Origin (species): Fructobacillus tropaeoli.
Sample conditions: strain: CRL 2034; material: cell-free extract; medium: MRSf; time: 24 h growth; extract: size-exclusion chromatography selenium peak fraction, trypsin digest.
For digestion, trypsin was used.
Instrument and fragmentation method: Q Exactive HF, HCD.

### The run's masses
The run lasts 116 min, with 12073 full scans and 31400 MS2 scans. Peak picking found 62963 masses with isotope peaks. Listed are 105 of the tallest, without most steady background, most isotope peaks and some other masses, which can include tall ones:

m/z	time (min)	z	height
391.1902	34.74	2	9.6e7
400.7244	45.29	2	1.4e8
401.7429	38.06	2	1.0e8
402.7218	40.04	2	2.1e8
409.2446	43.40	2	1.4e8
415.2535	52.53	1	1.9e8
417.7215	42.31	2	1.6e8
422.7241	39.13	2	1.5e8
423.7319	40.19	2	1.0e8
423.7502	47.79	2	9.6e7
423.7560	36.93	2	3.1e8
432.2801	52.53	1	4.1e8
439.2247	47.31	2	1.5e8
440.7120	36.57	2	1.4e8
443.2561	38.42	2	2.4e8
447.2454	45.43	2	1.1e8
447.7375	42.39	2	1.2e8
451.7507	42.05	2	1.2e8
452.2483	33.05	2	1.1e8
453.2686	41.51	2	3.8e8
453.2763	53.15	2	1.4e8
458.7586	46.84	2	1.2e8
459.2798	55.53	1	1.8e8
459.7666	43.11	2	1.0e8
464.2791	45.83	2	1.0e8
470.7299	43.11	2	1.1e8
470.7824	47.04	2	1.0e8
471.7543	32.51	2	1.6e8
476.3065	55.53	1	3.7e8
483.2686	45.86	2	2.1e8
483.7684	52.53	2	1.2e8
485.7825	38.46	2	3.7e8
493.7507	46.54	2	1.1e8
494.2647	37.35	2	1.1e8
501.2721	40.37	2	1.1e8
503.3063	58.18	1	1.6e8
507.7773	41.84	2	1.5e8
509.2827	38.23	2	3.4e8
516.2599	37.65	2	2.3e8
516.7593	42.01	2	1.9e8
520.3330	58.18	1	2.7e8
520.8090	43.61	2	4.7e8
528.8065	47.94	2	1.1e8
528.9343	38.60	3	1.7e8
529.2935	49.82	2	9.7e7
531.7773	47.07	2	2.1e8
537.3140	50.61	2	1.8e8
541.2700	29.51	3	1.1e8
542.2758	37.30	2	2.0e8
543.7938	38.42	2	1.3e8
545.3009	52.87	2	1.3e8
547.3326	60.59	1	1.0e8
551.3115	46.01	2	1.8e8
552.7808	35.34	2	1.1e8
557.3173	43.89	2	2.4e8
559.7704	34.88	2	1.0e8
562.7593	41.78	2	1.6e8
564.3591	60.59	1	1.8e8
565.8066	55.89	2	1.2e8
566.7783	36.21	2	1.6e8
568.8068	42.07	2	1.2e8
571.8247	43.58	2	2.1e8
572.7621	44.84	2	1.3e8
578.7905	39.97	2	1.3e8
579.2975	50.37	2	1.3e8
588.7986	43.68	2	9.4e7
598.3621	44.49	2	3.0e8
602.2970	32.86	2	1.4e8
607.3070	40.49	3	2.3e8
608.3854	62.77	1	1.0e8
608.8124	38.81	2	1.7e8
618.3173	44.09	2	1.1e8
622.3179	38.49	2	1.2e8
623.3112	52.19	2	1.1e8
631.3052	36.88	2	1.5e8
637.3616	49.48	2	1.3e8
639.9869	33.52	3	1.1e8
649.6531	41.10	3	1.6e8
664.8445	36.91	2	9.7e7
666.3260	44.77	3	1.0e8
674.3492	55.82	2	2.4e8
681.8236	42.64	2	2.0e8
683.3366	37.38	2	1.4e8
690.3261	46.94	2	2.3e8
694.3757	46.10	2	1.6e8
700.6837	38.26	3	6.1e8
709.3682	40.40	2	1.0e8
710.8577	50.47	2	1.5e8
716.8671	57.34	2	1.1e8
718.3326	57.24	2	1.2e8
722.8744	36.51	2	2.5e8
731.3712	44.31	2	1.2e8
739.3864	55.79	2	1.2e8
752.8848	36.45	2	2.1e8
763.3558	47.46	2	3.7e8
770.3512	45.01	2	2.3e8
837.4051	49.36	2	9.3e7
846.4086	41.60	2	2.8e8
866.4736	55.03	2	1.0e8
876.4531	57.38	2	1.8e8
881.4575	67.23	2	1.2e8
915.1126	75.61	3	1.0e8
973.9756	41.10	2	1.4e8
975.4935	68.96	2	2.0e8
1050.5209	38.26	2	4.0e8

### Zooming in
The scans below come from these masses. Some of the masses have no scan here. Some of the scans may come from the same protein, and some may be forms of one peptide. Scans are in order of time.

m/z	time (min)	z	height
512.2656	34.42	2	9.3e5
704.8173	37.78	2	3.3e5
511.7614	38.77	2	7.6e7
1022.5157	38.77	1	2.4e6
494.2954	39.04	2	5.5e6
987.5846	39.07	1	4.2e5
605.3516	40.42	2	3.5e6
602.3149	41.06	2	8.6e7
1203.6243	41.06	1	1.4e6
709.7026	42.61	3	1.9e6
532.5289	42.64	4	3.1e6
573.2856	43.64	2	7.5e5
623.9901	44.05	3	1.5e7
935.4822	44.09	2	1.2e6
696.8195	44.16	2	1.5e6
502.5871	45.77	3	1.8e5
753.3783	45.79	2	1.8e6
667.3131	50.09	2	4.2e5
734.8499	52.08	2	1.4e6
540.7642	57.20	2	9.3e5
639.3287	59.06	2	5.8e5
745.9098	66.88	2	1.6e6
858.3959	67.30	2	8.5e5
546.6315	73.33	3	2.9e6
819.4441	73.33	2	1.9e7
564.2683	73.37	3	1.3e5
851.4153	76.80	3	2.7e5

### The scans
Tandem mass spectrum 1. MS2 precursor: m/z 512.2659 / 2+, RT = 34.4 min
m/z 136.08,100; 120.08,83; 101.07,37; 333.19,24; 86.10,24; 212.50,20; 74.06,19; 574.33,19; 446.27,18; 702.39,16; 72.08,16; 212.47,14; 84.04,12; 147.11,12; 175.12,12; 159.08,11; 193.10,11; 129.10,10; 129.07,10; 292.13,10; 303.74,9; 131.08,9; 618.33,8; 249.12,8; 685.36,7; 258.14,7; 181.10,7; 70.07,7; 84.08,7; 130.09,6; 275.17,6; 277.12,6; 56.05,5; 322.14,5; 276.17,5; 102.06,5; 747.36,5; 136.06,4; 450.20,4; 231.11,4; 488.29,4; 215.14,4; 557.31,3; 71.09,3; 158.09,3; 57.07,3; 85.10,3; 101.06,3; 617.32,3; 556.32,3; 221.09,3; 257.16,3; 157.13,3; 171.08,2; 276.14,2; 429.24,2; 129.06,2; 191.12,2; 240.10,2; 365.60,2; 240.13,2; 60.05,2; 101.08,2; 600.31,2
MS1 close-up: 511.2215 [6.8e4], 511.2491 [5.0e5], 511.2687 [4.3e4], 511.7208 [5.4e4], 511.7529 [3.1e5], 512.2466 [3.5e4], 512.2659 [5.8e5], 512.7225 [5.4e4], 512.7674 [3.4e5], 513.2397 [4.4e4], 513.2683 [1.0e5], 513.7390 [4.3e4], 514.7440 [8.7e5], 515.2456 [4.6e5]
Peptide candidates:
#1 TGYQQLGTR: 0.99
Peak labels: a1 at 74.06, immonium Q-NH3 at 84.04, immonium L/I at 86.10, immonium Q at 101.07, a2 at 131.08, immonium Y at 136.08, y1-NH3 at 158.09, b2 at 159.08, y1 at 175.12, internal GY-CO at 193.10, internal GY at 221.09, y2 at 276.17, internal YQ at 292.13, b3 at 322.14, y3 at 333.19, y4-NH3 at 429.24, y4 at 446.27, b4 at 450.20, y5-H2O at 556.32, y5-NH3 at 557.31, y5 at 574.33, y6-NH3 at 685.36, y6 at 702.39

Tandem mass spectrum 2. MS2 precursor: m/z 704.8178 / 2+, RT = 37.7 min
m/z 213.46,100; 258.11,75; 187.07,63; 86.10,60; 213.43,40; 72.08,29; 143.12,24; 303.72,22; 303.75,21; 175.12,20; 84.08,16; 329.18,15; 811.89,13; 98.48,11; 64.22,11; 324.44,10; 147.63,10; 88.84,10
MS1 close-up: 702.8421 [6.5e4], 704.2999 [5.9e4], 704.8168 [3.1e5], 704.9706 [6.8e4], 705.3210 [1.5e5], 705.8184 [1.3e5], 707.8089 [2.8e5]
Peptide candidates:
#1 GEAVTEEEM[Oxidation]IER: 0.90
Peak labels: immonium V at 72.08, immonium L/I at 86.10, y1 at 175.12, b2 at 187.07, b3 at 258.11

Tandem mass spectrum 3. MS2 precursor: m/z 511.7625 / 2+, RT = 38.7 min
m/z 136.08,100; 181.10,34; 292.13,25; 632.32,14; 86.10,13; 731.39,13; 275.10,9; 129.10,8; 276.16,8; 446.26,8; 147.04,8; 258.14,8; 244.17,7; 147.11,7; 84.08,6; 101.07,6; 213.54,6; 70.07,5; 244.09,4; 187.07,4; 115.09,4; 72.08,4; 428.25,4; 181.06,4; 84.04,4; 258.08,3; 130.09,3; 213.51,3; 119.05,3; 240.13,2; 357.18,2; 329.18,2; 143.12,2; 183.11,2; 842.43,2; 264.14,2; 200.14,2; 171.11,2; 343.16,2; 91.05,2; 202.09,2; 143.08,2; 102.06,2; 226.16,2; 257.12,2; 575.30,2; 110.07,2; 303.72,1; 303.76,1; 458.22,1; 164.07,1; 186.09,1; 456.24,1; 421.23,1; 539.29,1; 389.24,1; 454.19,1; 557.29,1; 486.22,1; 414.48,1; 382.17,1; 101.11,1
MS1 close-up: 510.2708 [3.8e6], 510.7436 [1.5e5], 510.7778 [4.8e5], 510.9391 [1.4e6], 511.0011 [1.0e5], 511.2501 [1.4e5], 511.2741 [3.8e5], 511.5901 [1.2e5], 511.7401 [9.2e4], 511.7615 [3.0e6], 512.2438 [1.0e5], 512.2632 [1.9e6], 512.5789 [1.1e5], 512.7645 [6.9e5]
Peptide candidates:
#1 YQVGEGIEK: 0.99
Peak labels: immonium V at 72.08, immonium E-H2O at 84.04, immonium K-NH3 at 84.08, immonium L/I at 86.10, immonium Q at 101.07, immonium K at 101.11, immonium E at 102.06, y1-H2O at 129.10, y1-NH3 at 130.09, immonium Y at 136.08, internal GI-CO at 143.12, y1 at 147.11, internal GI at 171.11, internal GE at 187.07, internal GEG at 244.09, y2-H2O at 258.14, a2 at 264.14, b2-NH3 at 275.10, y2 at 276.16, b2 at 292.13, internal VGEG at 343.16, internal GEGI at 357.18, y3 at 389.24, y8-H2O++ at 421.23, y4-H2O at 428.25, y4 at 446.26, y5-H2O at 557.29, y5 at 575.30, y6 at 632.32, y7 at 731.39, y8-NH3 at 842.43

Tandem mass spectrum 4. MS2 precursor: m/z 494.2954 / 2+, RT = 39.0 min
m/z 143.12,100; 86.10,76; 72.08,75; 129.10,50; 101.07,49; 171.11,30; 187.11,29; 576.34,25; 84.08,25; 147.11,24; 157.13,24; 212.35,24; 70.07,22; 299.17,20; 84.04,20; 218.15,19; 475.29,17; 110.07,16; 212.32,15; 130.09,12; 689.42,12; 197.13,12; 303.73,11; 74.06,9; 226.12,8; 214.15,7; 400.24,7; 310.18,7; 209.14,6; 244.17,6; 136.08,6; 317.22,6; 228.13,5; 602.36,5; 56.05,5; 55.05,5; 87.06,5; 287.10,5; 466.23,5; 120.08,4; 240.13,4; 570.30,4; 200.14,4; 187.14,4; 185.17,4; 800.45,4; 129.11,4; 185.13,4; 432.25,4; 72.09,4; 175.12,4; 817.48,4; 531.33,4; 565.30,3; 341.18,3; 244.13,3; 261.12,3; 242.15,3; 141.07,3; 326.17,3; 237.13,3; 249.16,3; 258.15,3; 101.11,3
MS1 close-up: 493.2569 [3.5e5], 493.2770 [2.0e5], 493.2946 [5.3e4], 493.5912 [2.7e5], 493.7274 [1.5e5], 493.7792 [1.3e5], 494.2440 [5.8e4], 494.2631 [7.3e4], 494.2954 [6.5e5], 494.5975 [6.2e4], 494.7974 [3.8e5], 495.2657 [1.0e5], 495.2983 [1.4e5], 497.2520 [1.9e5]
Peptide candidates:
#1 AVQLTGTVAK: 0.99
Peak labels: immonium V at 72.08, immonium T at 74.06, immonium Q-NH3 at 84.04, immonium K-NH3 at 84.08, immonium L/I at 86.10, immonium Q at 101.07, immonium K at 101.11, y1-H2O at 129.10, y1-NH3 at 130.09, a2 at 143.12, y1 at 147.11, b2 at 171.11, y2-H2O at 200.14, internal QL-CO at 214.15, y2 at 218.15, internal VQ at 228.13, internal GTV-H2O at 240.13, internal QL at 242.15, internal GTV at 258.15, b3 at 299.17, y3 at 317.22, y8-H2O++ at 400.24, y5 at 475.29, y6 at 576.34, y7 at 689.42, y8-NH3 at 800.45, y8 at 817.48

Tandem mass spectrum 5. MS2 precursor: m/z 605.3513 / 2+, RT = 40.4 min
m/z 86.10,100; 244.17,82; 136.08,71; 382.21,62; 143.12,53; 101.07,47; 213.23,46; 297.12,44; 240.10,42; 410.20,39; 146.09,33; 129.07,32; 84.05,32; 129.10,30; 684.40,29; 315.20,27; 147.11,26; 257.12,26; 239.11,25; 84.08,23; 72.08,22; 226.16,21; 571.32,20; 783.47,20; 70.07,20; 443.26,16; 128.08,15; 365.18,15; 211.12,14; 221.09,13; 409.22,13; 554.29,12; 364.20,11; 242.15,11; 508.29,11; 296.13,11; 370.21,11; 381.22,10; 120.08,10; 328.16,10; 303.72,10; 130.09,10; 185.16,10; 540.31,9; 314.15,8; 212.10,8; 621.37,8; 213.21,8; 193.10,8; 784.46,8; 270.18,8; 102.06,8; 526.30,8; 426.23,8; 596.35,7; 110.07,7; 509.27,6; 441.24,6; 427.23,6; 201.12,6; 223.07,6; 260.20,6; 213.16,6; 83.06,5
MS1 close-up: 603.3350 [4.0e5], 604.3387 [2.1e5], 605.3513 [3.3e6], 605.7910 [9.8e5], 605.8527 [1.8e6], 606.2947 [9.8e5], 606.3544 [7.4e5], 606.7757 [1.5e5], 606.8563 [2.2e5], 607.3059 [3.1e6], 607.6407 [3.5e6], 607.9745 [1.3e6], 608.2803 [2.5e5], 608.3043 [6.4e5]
Peptide candidates:
#1 QQGIVIQQAPK: 0.99
Peak labels: immonium P at 70.07, immonium V at 72.08, immonium Q-NH3 at 84.05, immonium K-NH3 at 84.08, immonium L/I at 86.10, a1 at 101.07, y1-H2O at 129.10, y1-NH3 at 130.09, y1 at 147.11, internal IV-CO at 185.16, internal IV at 213.16, y2-H2O at 226.16, b2-H2O at 239.11, b2-NH3 at 240.10, internal IQ at 242.15, y2 at 244.17, b2 at 257.12, internal GIV at 270.18, b3-H2O at 296.13, b3-NH3 at 297.12, b3 at 314.15, y3 at 315.20, internal QQA at 328.16, internal IQQ at 370.21, b4-H2O at 409.22, b4-NH3 at 410.20, y4-NH3 at 426.23, b4 at 427.23, internal IQQA at 441.24, y4 at 443.26, b5-H2O at 508.29, b5-NH3 at 509.27, b5 at 526.30, y5-NH3 at 554.29, y5 at 571.32, precursor-H2O++ at 596.35, b6-H2O at 621.37, y6 at 684.40, y7 at 783.47

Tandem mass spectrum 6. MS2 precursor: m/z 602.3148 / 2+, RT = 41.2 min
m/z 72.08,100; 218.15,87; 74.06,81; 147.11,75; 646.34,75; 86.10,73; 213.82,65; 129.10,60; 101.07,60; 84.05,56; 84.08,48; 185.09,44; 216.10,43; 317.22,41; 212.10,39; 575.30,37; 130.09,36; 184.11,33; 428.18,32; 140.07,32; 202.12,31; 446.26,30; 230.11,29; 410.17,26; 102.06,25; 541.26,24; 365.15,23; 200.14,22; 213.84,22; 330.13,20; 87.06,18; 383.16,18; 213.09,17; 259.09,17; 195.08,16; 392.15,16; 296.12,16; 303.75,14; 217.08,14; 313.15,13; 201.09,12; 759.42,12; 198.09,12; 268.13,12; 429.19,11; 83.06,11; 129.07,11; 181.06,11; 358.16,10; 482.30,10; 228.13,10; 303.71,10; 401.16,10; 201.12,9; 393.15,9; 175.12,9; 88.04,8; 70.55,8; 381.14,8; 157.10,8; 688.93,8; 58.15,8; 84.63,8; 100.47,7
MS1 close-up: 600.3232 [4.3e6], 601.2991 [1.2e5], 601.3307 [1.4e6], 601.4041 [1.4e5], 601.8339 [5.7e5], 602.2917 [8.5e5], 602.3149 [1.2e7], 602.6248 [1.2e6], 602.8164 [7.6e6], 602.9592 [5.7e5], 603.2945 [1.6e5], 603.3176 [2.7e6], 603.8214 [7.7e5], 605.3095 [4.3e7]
Peptide candidates:
#1 QTTNLAEEVAK: 0.99
Peak labels: immonium V at 72.08, immonium T at 74.06, immonium E-H2O at 84.05, immonium K-NH3 at 84.08, immonium L/I at 86.10, immonium N at 87.06, a1 at 101.07, immonium E at 102.06, y1-H2O at 129.10, y1-NH3 at 130.09, y1 at 147.11, internal TN-H2O at 198.09, y2-H2O at 200.14, internal AE at 201.09, y2-NH3 at 201.12, a2 at 202.12, b2-H2O at 212.10, b2-NH3 at 213.09, internal TN at 216.10, y2 at 218.15, internal NL at 228.13, b2 at 230.11, internal EE at 259.09, b3-H2O at 313.15, y3 at 317.22, internal AEE at 330.13, internal EEV at 358.16, b4-NH3 at 428.18, y4 at 446.26, b5-NH3 at 541.26, y5 at 575.30, y6 at 646.34, y7 at 759.42

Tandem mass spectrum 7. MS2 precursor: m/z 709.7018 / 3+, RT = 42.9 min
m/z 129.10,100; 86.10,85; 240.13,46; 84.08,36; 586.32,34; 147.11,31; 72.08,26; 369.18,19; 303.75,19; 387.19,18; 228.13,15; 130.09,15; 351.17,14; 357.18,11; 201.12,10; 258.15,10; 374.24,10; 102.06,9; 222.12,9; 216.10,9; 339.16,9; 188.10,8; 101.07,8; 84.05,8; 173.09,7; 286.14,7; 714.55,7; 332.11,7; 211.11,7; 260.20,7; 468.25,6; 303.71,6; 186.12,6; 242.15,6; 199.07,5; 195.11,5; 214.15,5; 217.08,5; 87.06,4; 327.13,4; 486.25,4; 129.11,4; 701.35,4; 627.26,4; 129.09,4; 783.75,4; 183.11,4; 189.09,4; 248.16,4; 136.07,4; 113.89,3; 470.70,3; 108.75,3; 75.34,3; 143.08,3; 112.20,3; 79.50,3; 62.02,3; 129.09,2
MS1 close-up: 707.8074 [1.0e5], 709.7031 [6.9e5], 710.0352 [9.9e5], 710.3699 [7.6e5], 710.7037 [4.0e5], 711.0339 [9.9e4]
Peptide candidates:
#1 EKEVQLASEDLNGKPDNIK: 0.90
Peak labels: immonium V at 72.08, immonium E-H2O at 84.05, immonium K-NH3 at 84.08, immonium L/I at 86.10, immonium N at 87.06, immonium Q at 101.07, a1 at 102.06, y1-H2O at 129.10, y1-NH3 at 130.09, y1 at 147.11, internal GK at 186.12, internal SE-CO at 189.09, internal SE-H2O at 199.07, internal QL-CO at 214.15, internal SE at 217.08, internal VQ at 228.13, b2-H2O at 240.13, internal QL at 242.15, b2 at 258.15, y2 at 260.20, internal PDN at 327.13, internal SED at 332.11, internal EVQ-H2O at 339.16, internal EVQ at 357.18, b3-H2O at 369.18, y3 at 374.24, b3 at 387.19, b4-H2O at 468.25, b4 at 486.25, y5 at 586.32

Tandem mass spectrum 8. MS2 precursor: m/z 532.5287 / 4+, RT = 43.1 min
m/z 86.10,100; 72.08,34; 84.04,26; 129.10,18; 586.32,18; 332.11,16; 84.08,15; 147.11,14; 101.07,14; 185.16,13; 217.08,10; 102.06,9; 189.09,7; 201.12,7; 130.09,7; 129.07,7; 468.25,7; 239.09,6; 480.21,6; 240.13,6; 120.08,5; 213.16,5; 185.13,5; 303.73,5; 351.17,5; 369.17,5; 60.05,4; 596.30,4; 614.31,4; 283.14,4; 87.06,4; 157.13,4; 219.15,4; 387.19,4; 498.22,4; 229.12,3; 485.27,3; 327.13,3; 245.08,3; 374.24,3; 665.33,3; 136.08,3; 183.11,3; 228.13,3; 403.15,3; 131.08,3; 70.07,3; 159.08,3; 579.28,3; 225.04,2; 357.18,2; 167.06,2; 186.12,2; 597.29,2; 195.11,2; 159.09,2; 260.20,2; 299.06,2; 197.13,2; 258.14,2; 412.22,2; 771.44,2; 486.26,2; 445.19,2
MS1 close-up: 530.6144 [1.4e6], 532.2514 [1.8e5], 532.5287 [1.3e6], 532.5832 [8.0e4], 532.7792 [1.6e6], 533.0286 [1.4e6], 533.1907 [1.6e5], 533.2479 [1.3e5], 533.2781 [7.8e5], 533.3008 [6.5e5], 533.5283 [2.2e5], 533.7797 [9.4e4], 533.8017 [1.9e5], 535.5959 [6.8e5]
Same neutral mass as scan 7, in a different charge state and at about the same time. Shared peaks include that scan's b2, b3, y1, y2, y3 and y5.
Peptide candidates:
#1 EKEVQLASEDLNGKPDNIK: 0.99
Peak labels: immonium S at 60.05, immonium P at 70.07, immonium V at 72.08, immonium E-H2O at 84.04, immonium K-NH3 at 84.08, immonium L/I at 86.10, immonium N at 87.06, immonium Q at 101.07, a1 at 102.06, y1-H2O at 129.10, y1-NH3 at 130.09, internal AS-CO at 131.08, y1 at 147.11, internal LA-CO at 157.13, internal AS at 159.08, internal LA at 185.13, internal GK at 186.12, internal SE-CO at 189.09, internal EV-CO at 201.12, internal SE at 217.08, internal VQ at 228.13, internal EV at 229.12, b2-H2O at 240.13, internal ED at 245.08, b2 at 258.14, y2 at 260.20, internal PDN at 327.13, internal SED at 332.11, internal EVQ at 357.18, b3-H2O at 369.17, y3 at 374.24, b3 at 387.19, internal ASED at 403.15, internal SEDL at 445.19, b4-H2O at 468.25, internal KEVQ at 485.27, y5 at 586.32, b5-H2O at 596.30, b5 at 614.31, y12++ at 665.33, y7 at 771.44

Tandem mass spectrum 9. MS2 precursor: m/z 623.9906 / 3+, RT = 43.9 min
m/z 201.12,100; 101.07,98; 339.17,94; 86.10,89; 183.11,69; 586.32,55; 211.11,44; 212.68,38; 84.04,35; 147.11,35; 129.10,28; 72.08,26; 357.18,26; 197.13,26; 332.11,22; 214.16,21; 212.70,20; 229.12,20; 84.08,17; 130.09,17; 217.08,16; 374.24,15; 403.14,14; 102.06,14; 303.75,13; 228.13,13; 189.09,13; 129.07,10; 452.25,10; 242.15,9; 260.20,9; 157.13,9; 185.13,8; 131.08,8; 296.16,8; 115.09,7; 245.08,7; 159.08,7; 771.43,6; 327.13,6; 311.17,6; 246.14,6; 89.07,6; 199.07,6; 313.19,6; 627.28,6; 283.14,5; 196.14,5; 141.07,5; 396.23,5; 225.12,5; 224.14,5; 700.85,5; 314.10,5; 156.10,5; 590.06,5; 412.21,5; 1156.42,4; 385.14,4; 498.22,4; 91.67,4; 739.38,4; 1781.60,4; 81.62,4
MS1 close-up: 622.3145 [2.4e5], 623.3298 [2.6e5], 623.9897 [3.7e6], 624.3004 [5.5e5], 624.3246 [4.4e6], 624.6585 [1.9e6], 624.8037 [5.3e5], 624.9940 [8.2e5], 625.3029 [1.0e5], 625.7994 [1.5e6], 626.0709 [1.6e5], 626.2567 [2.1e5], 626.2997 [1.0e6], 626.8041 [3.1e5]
Against scan 7, this peptide measures about 257.13 Da lighter. Recurring here: that scan's y1, y2, y3 and y5. Shifted by that mass: that scan's b4 to 229.12 (b2 here).
Peptide candidates:
#1 EVQLASEDLNGKPDNIK: 0.99
Peak labels: immonium V at 72.08, immonium E-H2O at 84.04, immonium K-NH3 at 84.08, immonium L/I at 86.10, immonium Q at 101.07, a1 at 102.06, y1-H2O at 129.10, y1-NH3 at 130.09, internal AS-CO at 131.08, internal AS-H2O at 141.07, y1 at 147.11, internal LA-CO at 157.13, internal AS at 159.08, internal LA at 185.13, internal SE-CO at 189.09, internal SE-H2O at 199.07, a2 at 201.12, b2-H2O at 211.11, internal QL-CO at 214.16, internal SE at 217.08, internal VQ at 228.13, b2 at 229.12, internal QL at 242.15, internal ED at 245.08, y2 at 260.20, internal QLA at 313.19, internal SED-H2O at 314.10, internal PDN at 327.13, internal SED at 332.11, b3-H2O at 339.17, b3 at 357.18, y3 at 374.24, internal ASED at 403.14, b4-H2O at 452.25, y5 at 586.32, y13++ at 700.85, y7 at 771.43

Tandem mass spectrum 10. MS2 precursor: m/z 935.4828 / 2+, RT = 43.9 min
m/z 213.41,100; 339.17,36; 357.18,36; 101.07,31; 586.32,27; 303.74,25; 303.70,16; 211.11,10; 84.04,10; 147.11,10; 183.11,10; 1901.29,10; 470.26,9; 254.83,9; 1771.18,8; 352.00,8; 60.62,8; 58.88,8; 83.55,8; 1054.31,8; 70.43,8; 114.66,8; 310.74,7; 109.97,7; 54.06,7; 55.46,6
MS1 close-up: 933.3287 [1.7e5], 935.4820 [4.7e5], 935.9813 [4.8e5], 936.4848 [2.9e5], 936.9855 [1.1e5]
Same neutral mass as scan 9, in a different charge state and at about the same time. Recurring here: that scan's b3, y1 and y5.
Peptide candidates:
#1 EVQLASEDLNGKPDNIK: 0.90
Peak labels: immonium E-H2O at 84.04, immonium Q at 101.07, y1 at 147.11, b2-H2O at 211.11, b3-H2O at 339.17, b3 at 357.18, b4 at 470.26, y5 at 586.32

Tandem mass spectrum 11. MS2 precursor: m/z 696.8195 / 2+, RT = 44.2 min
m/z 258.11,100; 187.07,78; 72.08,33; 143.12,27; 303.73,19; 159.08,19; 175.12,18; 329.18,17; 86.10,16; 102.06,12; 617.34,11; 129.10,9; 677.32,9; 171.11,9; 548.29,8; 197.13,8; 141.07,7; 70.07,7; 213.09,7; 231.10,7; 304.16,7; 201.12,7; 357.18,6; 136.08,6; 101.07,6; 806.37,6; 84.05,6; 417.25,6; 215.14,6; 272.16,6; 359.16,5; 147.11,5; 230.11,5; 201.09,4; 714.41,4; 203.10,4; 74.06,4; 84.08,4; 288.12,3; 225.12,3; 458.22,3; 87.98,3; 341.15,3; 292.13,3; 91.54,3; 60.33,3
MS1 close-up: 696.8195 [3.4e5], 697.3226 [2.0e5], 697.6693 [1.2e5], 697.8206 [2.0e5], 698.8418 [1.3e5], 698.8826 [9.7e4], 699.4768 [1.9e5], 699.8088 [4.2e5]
Relative to scan 2, this peptide measures about 16.00 Da lighter. Recurring here: that scan's b2, b3 and y1.
Peptide candidates:
#1 GEAVTEEEMIER: 0.99
Peak labels: immonium V at 72.08, immonium T at 74.06, immonium E-H2O at 84.05, immonium L/I at 86.10, immonium E at 102.06, internal AV-CO at 143.12, a2 at 159.08, internal AV at 171.11, y1 at 175.12, b2 at 187.07, internal EA at 201.09, internal VT at 201.12, internal TE-CO at 203.10, internal TE-H2O at 213.09, a3 at 230.11, internal TE at 231.10, b3 at 258.11, internal AVT at 272.16, y2 at 304.16, a4 at 329.18, b4 at 357.18, y3 at 417.25, b5 at 458.22, y4 at 548.29, y5 at 677.32, y6 at 806.37

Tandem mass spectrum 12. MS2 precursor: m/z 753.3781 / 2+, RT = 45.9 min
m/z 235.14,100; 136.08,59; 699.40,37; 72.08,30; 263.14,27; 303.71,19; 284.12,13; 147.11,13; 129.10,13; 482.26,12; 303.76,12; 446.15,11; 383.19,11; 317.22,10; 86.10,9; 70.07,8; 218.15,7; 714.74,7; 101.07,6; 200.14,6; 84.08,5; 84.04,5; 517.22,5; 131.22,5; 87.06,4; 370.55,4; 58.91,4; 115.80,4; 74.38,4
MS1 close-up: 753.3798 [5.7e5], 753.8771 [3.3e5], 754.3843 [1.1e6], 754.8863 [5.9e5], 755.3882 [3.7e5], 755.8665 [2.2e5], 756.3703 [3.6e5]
Peptide candidates:
#1 YVSDDQVPADVVAK: 0.90
Peak labels: immonium P at 70.07, immonium V at 72.08, immonium Q-NH3 at 84.04, immonium K-NH3 at 84.08, immonium Q at 101.07, y1-H2O at 129.10, immonium Y at 136.08, y1 at 147.11, y2-H2O at 200.14, y2 at 218.15, a2 at 235.14, b2 at 263.14, internal PAD at 284.12, y3 at 317.22, internal VPAD at 383.19, internal SDDQ at 446.15, internal PADVV at 482.26, y7 at 699.40

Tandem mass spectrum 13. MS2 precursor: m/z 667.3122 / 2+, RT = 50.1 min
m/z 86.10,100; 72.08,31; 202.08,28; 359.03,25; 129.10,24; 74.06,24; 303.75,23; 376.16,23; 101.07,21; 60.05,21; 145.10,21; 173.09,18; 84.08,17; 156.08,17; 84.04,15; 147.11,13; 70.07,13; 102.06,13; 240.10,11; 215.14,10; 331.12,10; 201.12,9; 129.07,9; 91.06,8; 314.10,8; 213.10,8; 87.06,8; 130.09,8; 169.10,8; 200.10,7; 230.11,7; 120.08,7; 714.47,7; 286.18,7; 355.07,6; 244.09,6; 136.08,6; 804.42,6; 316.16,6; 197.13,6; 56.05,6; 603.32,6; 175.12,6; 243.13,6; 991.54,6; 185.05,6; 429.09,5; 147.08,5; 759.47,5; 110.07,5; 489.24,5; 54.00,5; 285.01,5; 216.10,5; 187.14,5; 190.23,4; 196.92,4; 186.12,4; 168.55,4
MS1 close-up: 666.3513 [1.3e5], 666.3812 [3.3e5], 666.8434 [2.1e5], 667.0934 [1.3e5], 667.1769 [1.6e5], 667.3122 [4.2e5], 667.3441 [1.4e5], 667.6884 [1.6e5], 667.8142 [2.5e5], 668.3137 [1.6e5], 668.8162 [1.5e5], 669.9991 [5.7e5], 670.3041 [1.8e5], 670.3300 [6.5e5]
Peptide candidates:
#1 SNEQAPAFIYGH: 0.99
Peak labels: a1 at 60.05, immonium P at 70.07, immonium E-H2O at 84.04, immonium L/I at 86.10, immonium N at 87.06, immonium Q at 101.07, immonium E at 102.06, immonium H at 110.07, immonium F at 120.08, immonium Y at 136.08, y1 at 156.08, b2-NH3 at 185.05, b2 at 202.08, y2 at 213.10, b3-NH3 at 314.10, internal PAF at 316.16, b3 at 331.12, y3 at 376.16, y4 at 489.24

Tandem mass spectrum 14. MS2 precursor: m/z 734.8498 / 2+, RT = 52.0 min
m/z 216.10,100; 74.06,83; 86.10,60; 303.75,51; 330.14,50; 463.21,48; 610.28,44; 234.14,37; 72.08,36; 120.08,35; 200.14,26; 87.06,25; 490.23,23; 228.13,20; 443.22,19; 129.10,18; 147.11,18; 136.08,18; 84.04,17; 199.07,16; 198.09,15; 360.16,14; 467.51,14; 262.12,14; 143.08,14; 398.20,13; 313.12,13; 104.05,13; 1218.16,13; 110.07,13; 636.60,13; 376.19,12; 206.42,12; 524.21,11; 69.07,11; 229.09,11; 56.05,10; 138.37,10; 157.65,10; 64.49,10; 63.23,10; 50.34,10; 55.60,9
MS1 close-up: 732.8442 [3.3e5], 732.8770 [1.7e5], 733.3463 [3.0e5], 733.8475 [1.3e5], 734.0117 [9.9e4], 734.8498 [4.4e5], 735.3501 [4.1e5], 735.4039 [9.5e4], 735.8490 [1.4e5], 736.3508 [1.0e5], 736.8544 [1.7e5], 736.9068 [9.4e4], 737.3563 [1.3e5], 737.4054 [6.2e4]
Peptide candidates:
#1 TNNLDTSIFGGDSK: 0.99
Peak labels: a1 at 74.06, immonium L/I at 86.10, immonium N at 87.06, immonium F at 120.08, y1-H2O at 129.10, y1 at 147.11, b2-H2O at 198.09, b2-NH3 at 199.07, internal NL-CO at 200.14, b2 at 216.10, internal NL at 228.13, internal NN at 229.09, y2 at 234.14, internal FGG at 262.12, b3-NH3 at 313.12, b3 at 330.14, b4 at 443.22, y5 at 463.21, y6 at 610.28

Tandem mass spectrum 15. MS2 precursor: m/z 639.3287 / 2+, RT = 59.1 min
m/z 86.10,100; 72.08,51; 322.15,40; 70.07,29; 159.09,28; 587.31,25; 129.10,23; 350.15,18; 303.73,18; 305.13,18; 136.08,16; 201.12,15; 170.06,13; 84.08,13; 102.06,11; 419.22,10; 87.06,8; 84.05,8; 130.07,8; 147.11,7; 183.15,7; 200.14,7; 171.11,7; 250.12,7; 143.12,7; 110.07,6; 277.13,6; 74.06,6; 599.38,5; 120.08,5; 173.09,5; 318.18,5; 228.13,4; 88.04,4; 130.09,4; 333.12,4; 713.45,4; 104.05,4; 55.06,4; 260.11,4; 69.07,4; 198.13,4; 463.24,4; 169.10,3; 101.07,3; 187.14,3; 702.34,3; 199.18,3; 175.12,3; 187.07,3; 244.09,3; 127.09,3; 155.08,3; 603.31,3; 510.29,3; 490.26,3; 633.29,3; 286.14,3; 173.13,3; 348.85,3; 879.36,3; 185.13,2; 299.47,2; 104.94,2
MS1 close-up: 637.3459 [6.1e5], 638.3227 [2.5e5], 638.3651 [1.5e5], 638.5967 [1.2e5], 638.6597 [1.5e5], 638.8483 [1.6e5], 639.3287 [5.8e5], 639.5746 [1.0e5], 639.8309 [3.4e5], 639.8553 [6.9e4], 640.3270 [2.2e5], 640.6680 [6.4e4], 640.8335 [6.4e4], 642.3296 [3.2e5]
Peptide candidates:
#1 WYLIDPATGNK: 0.99
Peak labels: immonium P at 70.07, immonium T at 74.06, immonium K-NH3 at 84.08, immonium L/I at 86.10, immonium N at 87.06, immonium D at 88.04, y1-H2O at 129.10, y1-NH3 at 130.09, immonium Y at 136.08, y1 at 147.11, internal AT-H2O at 155.08, immonium W at 159.09, internal PA at 169.10, internal AT at 173.09, y3 at 318.18, a2 at 322.15, b2 at 350.15, y4 at 419.22, b3 at 463.24, y5 at 490.26, y6 at 587.31, y7 at 702.34

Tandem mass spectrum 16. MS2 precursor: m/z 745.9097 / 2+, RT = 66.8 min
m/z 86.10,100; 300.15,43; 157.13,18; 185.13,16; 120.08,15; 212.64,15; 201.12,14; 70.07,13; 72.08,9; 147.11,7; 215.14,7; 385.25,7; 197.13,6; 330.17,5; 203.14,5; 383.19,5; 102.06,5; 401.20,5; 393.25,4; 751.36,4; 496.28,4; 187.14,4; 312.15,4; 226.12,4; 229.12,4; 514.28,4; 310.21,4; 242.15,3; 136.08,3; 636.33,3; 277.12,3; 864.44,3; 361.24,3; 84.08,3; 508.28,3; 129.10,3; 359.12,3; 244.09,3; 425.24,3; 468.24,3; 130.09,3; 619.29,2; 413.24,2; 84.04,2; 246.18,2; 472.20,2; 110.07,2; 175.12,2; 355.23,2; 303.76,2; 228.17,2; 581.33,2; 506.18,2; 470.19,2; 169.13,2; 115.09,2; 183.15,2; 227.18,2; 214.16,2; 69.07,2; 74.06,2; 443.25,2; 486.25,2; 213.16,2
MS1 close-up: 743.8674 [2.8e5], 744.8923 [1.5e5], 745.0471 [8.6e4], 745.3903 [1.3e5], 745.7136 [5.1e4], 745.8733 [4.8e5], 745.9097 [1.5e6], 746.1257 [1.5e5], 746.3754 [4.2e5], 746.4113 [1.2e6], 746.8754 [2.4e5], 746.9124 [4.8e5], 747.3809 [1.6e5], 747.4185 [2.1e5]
Peptide candidates:
#1 LADITLLDQDFVK: 0.99
Peak labels: immonium V at 72.08, immonium T at 74.06, immonium Q-NH3 at 84.04, immonium K-NH3 at 84.08, immonium L/I at 86.10, immonium F at 120.08, y1-H2O at 129.10, y1-NH3 at 130.09, y1 at 147.11, a2 at 157.13, b2 at 185.13, internal IT-CO at 187.14, internal IT-H2O at 197.13, internal DI-CO at 201.12, internal IT at 215.14, internal LL at 227.18, y2-H2O at 228.17, internal DI at 229.12, internal DQ at 244.09, y2 at 246.18, b3 at 300.15, internal DIT-H2O at 312.15, internal DIT at 330.17, internal DQD at 359.12, a4 at 385.25, y3 at 393.25, internal ADIT at 401.20, b4 at 413.24, internal LDQD at 472.20, b5-H2O at 496.28, internal DQDF at 506.18, y4 at 508.28, b5 at 514.28, y5 at 636.33, y6 at 751.36, y7 at 864.44

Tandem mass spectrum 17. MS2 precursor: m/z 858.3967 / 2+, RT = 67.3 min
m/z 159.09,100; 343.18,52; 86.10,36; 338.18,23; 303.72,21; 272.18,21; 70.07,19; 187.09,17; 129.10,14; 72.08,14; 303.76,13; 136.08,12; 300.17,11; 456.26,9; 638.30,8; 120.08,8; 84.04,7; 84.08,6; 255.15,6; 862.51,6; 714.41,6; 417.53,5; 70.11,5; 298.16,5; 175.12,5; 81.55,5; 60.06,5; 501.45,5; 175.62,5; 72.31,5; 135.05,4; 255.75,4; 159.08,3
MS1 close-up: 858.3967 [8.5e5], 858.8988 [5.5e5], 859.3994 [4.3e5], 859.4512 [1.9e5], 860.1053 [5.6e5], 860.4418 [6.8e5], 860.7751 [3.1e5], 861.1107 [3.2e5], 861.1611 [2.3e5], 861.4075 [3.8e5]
Peptide candidates:
#1 GVWIFGTDMAGQDYR: 0.90
Peak labels: immonium V at 72.08, immonium Q-NH3 at 84.04, immonium L/I at 86.10, immonium F at 120.08, a2 at 129.10, immonium Y at 136.08, internal GT at 159.08, immonium W at 159.09, y1 at 175.12, internal WI-CO at 272.18, internal WI at 300.17, y2 at 338.18, b3 at 343.18, b4 at 456.26

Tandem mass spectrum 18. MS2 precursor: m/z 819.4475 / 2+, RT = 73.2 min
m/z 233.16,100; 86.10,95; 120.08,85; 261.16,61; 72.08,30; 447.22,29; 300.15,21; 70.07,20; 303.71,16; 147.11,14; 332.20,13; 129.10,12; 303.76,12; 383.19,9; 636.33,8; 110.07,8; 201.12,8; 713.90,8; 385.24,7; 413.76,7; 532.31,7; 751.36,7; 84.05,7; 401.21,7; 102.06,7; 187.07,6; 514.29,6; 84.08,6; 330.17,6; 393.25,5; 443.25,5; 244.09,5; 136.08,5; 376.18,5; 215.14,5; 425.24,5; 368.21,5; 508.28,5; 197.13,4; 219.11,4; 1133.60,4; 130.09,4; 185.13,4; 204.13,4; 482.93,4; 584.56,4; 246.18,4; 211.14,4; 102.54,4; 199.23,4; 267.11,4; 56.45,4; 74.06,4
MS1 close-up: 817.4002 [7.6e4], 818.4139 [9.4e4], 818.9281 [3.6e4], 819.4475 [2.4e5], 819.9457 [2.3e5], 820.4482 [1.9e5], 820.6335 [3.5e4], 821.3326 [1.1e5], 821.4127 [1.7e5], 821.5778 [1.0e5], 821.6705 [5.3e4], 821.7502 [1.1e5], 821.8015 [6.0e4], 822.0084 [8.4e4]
Against scan 16, the neutral mass is about 147.08 Da heavier. Recurring here: scan 16's y1, y2, y3, y4, y5 and y6. Moved by the same mass: that scan's b2 to 332.20 (b3 here), b3 to 447.22 (b4 here).
Peptide candidates:
#1 FLADITLLDQDFVK: 0.90
Peak labels: immonium V at 72.08, immonium T at 74.06, immonium Q-NH3 at 84.05, immonium K-NH3 at 84.08, immonium L/I at 86.10, immonium F at 120.08, y1-H2O at 129.10, y1-NH3 at 130.09, y1 at 147.11, internal LA at 185.13, internal AD at 187.07, internal IT-H2O at 197.13, internal IT at 215.14, a2 at 233.16, internal DQ at 244.09, y2 at 246.18, b2 at 261.16, internal LAD at 300.15, b3 at 332.20, y3 at 393.25, internal DITL at 443.25, b4 at 447.22, y4 at 508.28, y5 at 636.33, y6 at 751.36

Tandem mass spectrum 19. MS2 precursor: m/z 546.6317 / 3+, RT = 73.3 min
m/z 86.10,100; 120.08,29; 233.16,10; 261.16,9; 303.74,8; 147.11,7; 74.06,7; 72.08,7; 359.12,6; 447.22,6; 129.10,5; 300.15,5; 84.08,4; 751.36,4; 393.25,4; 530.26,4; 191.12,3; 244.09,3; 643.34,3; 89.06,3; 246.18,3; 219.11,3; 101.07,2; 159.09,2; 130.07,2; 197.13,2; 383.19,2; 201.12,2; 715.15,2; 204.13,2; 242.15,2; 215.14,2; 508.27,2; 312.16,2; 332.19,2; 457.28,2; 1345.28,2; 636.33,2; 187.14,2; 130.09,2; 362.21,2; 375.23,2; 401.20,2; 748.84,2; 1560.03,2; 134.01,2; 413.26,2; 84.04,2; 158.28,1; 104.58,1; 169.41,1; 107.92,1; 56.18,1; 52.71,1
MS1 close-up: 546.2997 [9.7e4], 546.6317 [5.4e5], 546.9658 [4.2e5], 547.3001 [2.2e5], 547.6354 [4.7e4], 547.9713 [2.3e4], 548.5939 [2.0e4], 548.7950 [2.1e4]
Same neutral mass as scan 18, in a different charge state and at about the same time. Recurring here: that scan's b3, b4, y1, y2, y3, y4, y5 and y6.
Peptide candidates:
#1 FLADITLLDQDFVK: 0.99
Peak labels: immonium V at 72.08, y1++ at 74.06, immonium Q-NH3 at 84.04, immonium K-NH3 at 84.08, immonium L/I at 86.10, immonium Q at 101.07, immonium F at 120.08, y1-H2O at 129.10, y1-NH3 at 130.09, y1 at 147.11, internal IT-CO at 187.14, y3++ at 197.13, internal IT at 215.14, a2 at 233.16, internal DQ at 244.09, y2 at 246.18, b2 at 261.16, internal LAD at 300.15, b3 at 332.19, internal DQD at 359.12, y3 at 393.25, internal ADIT at 401.20, b4 at 447.22, y4 at 508.27, y5 at 636.33, b6-H2O at 643.34, y6 at 751.36

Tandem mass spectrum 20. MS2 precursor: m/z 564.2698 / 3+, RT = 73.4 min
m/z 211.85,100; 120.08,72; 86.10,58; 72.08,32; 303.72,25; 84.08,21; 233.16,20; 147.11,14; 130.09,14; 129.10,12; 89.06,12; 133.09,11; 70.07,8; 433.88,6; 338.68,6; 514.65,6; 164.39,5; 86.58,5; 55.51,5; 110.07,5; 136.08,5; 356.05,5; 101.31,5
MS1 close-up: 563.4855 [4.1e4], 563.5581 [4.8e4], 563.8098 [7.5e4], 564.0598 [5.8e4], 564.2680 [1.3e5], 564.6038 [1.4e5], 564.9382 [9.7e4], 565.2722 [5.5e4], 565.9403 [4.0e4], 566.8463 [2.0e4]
Peptide candidates: none found

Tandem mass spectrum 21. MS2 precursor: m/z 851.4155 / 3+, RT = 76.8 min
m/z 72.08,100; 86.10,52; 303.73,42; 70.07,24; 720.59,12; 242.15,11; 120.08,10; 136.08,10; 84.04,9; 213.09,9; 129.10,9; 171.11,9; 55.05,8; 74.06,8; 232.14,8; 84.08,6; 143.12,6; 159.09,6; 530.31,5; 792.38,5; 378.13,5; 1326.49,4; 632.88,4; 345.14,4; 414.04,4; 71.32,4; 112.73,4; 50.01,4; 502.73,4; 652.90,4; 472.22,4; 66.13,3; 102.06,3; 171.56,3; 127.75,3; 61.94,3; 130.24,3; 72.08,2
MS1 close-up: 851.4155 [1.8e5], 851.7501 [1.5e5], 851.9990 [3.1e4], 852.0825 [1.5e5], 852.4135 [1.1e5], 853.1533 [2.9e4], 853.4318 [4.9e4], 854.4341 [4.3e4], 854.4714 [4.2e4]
Peptide candidates: none found

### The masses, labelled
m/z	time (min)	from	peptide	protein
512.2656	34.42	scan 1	TGYQQLGTR	Lysozyme (A0ABM9MQY5)
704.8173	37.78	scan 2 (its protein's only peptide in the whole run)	GEAVTEEEM[Oxidation]IER	Uncharacterized protein (A0A3F3HCK9) (rests on one peptide)
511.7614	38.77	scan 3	YQVGEGIEK	tsf
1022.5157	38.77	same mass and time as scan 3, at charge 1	YQVGEGIEK	tsf
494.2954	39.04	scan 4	AVQLTGTVAK	rRNA methylase (A0A3F3H4F4)
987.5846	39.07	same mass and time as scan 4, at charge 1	AVQLTGTVAK	rRNA methylase (A0A3F3H4F4)
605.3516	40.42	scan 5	QQGIVIQQAPK	rRNA methylase (A0A3F3H4F4)
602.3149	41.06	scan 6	QTTNLAEEVAK	tsf
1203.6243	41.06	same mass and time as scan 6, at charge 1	QTTNLAEEVAK	tsf
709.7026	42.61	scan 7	EKEVQLASEDLNGKPDNIK	tsf
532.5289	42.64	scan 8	EKEVQLASEDLNGKPDNIK	tsf
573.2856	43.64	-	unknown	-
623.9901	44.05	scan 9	EVQLASEDLNGKPDNIK	tsf
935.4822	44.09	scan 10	EVQLASEDLNGKPDNIK	tsf
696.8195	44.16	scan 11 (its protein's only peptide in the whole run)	GEAVTEEEMIER	Uncharacterized protein (A0A3F3HCK9) (rests on one peptide)
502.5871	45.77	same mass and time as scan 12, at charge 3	YVSDDQVPADVVAK	tsf
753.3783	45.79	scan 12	YVSDDQVPADVVAK	tsf
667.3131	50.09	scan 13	SNEQAPAFIYGH	rRNA methylase (A0A3F3H4F4)
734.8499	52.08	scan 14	TNNLDTSIFGGDSK	Lysozyme (A0ABM9MQY5)
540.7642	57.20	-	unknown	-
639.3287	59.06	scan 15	WYLIDPATGNK	Lysozyme (A0ABM9MQY5)
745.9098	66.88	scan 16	LADITLLDQDFVK	tsf
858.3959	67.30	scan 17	GVWIFGTDMAGQDYR	rRNA methylase (A0A3F3H4F4)
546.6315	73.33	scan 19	FLADITLLDQDFVK	tsf
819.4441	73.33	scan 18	FLADITLLDQDFVK	tsf
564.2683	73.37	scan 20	unknown	-
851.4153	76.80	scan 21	unknown	-

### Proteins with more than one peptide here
- Scans 1, 14 and 15: 3 peptides of Lysozyme (R53137_KAKDMLNK_00469, A0ABM9MQY5). These scans cover residues 183-196, 266-276 and 429-437 of its 535 residues.
- Scans 3, 6, 7, 8, 9, 10, 12, 16, 18 and 19: 7 peptides of Elongation factor Ts (tsf, A0A3F3GZQ5). These scans cover residues 192-224, 235-248 and 271-290 of its 294 residues.
- Scans 4, 5, 13 and 17: 4 peptides of rRNA methylase (FTRO_0070710, A0A3F3H4F4). These scans cover residues 2-13, 49-59, 136-145 and 173-187 of its 249 residues.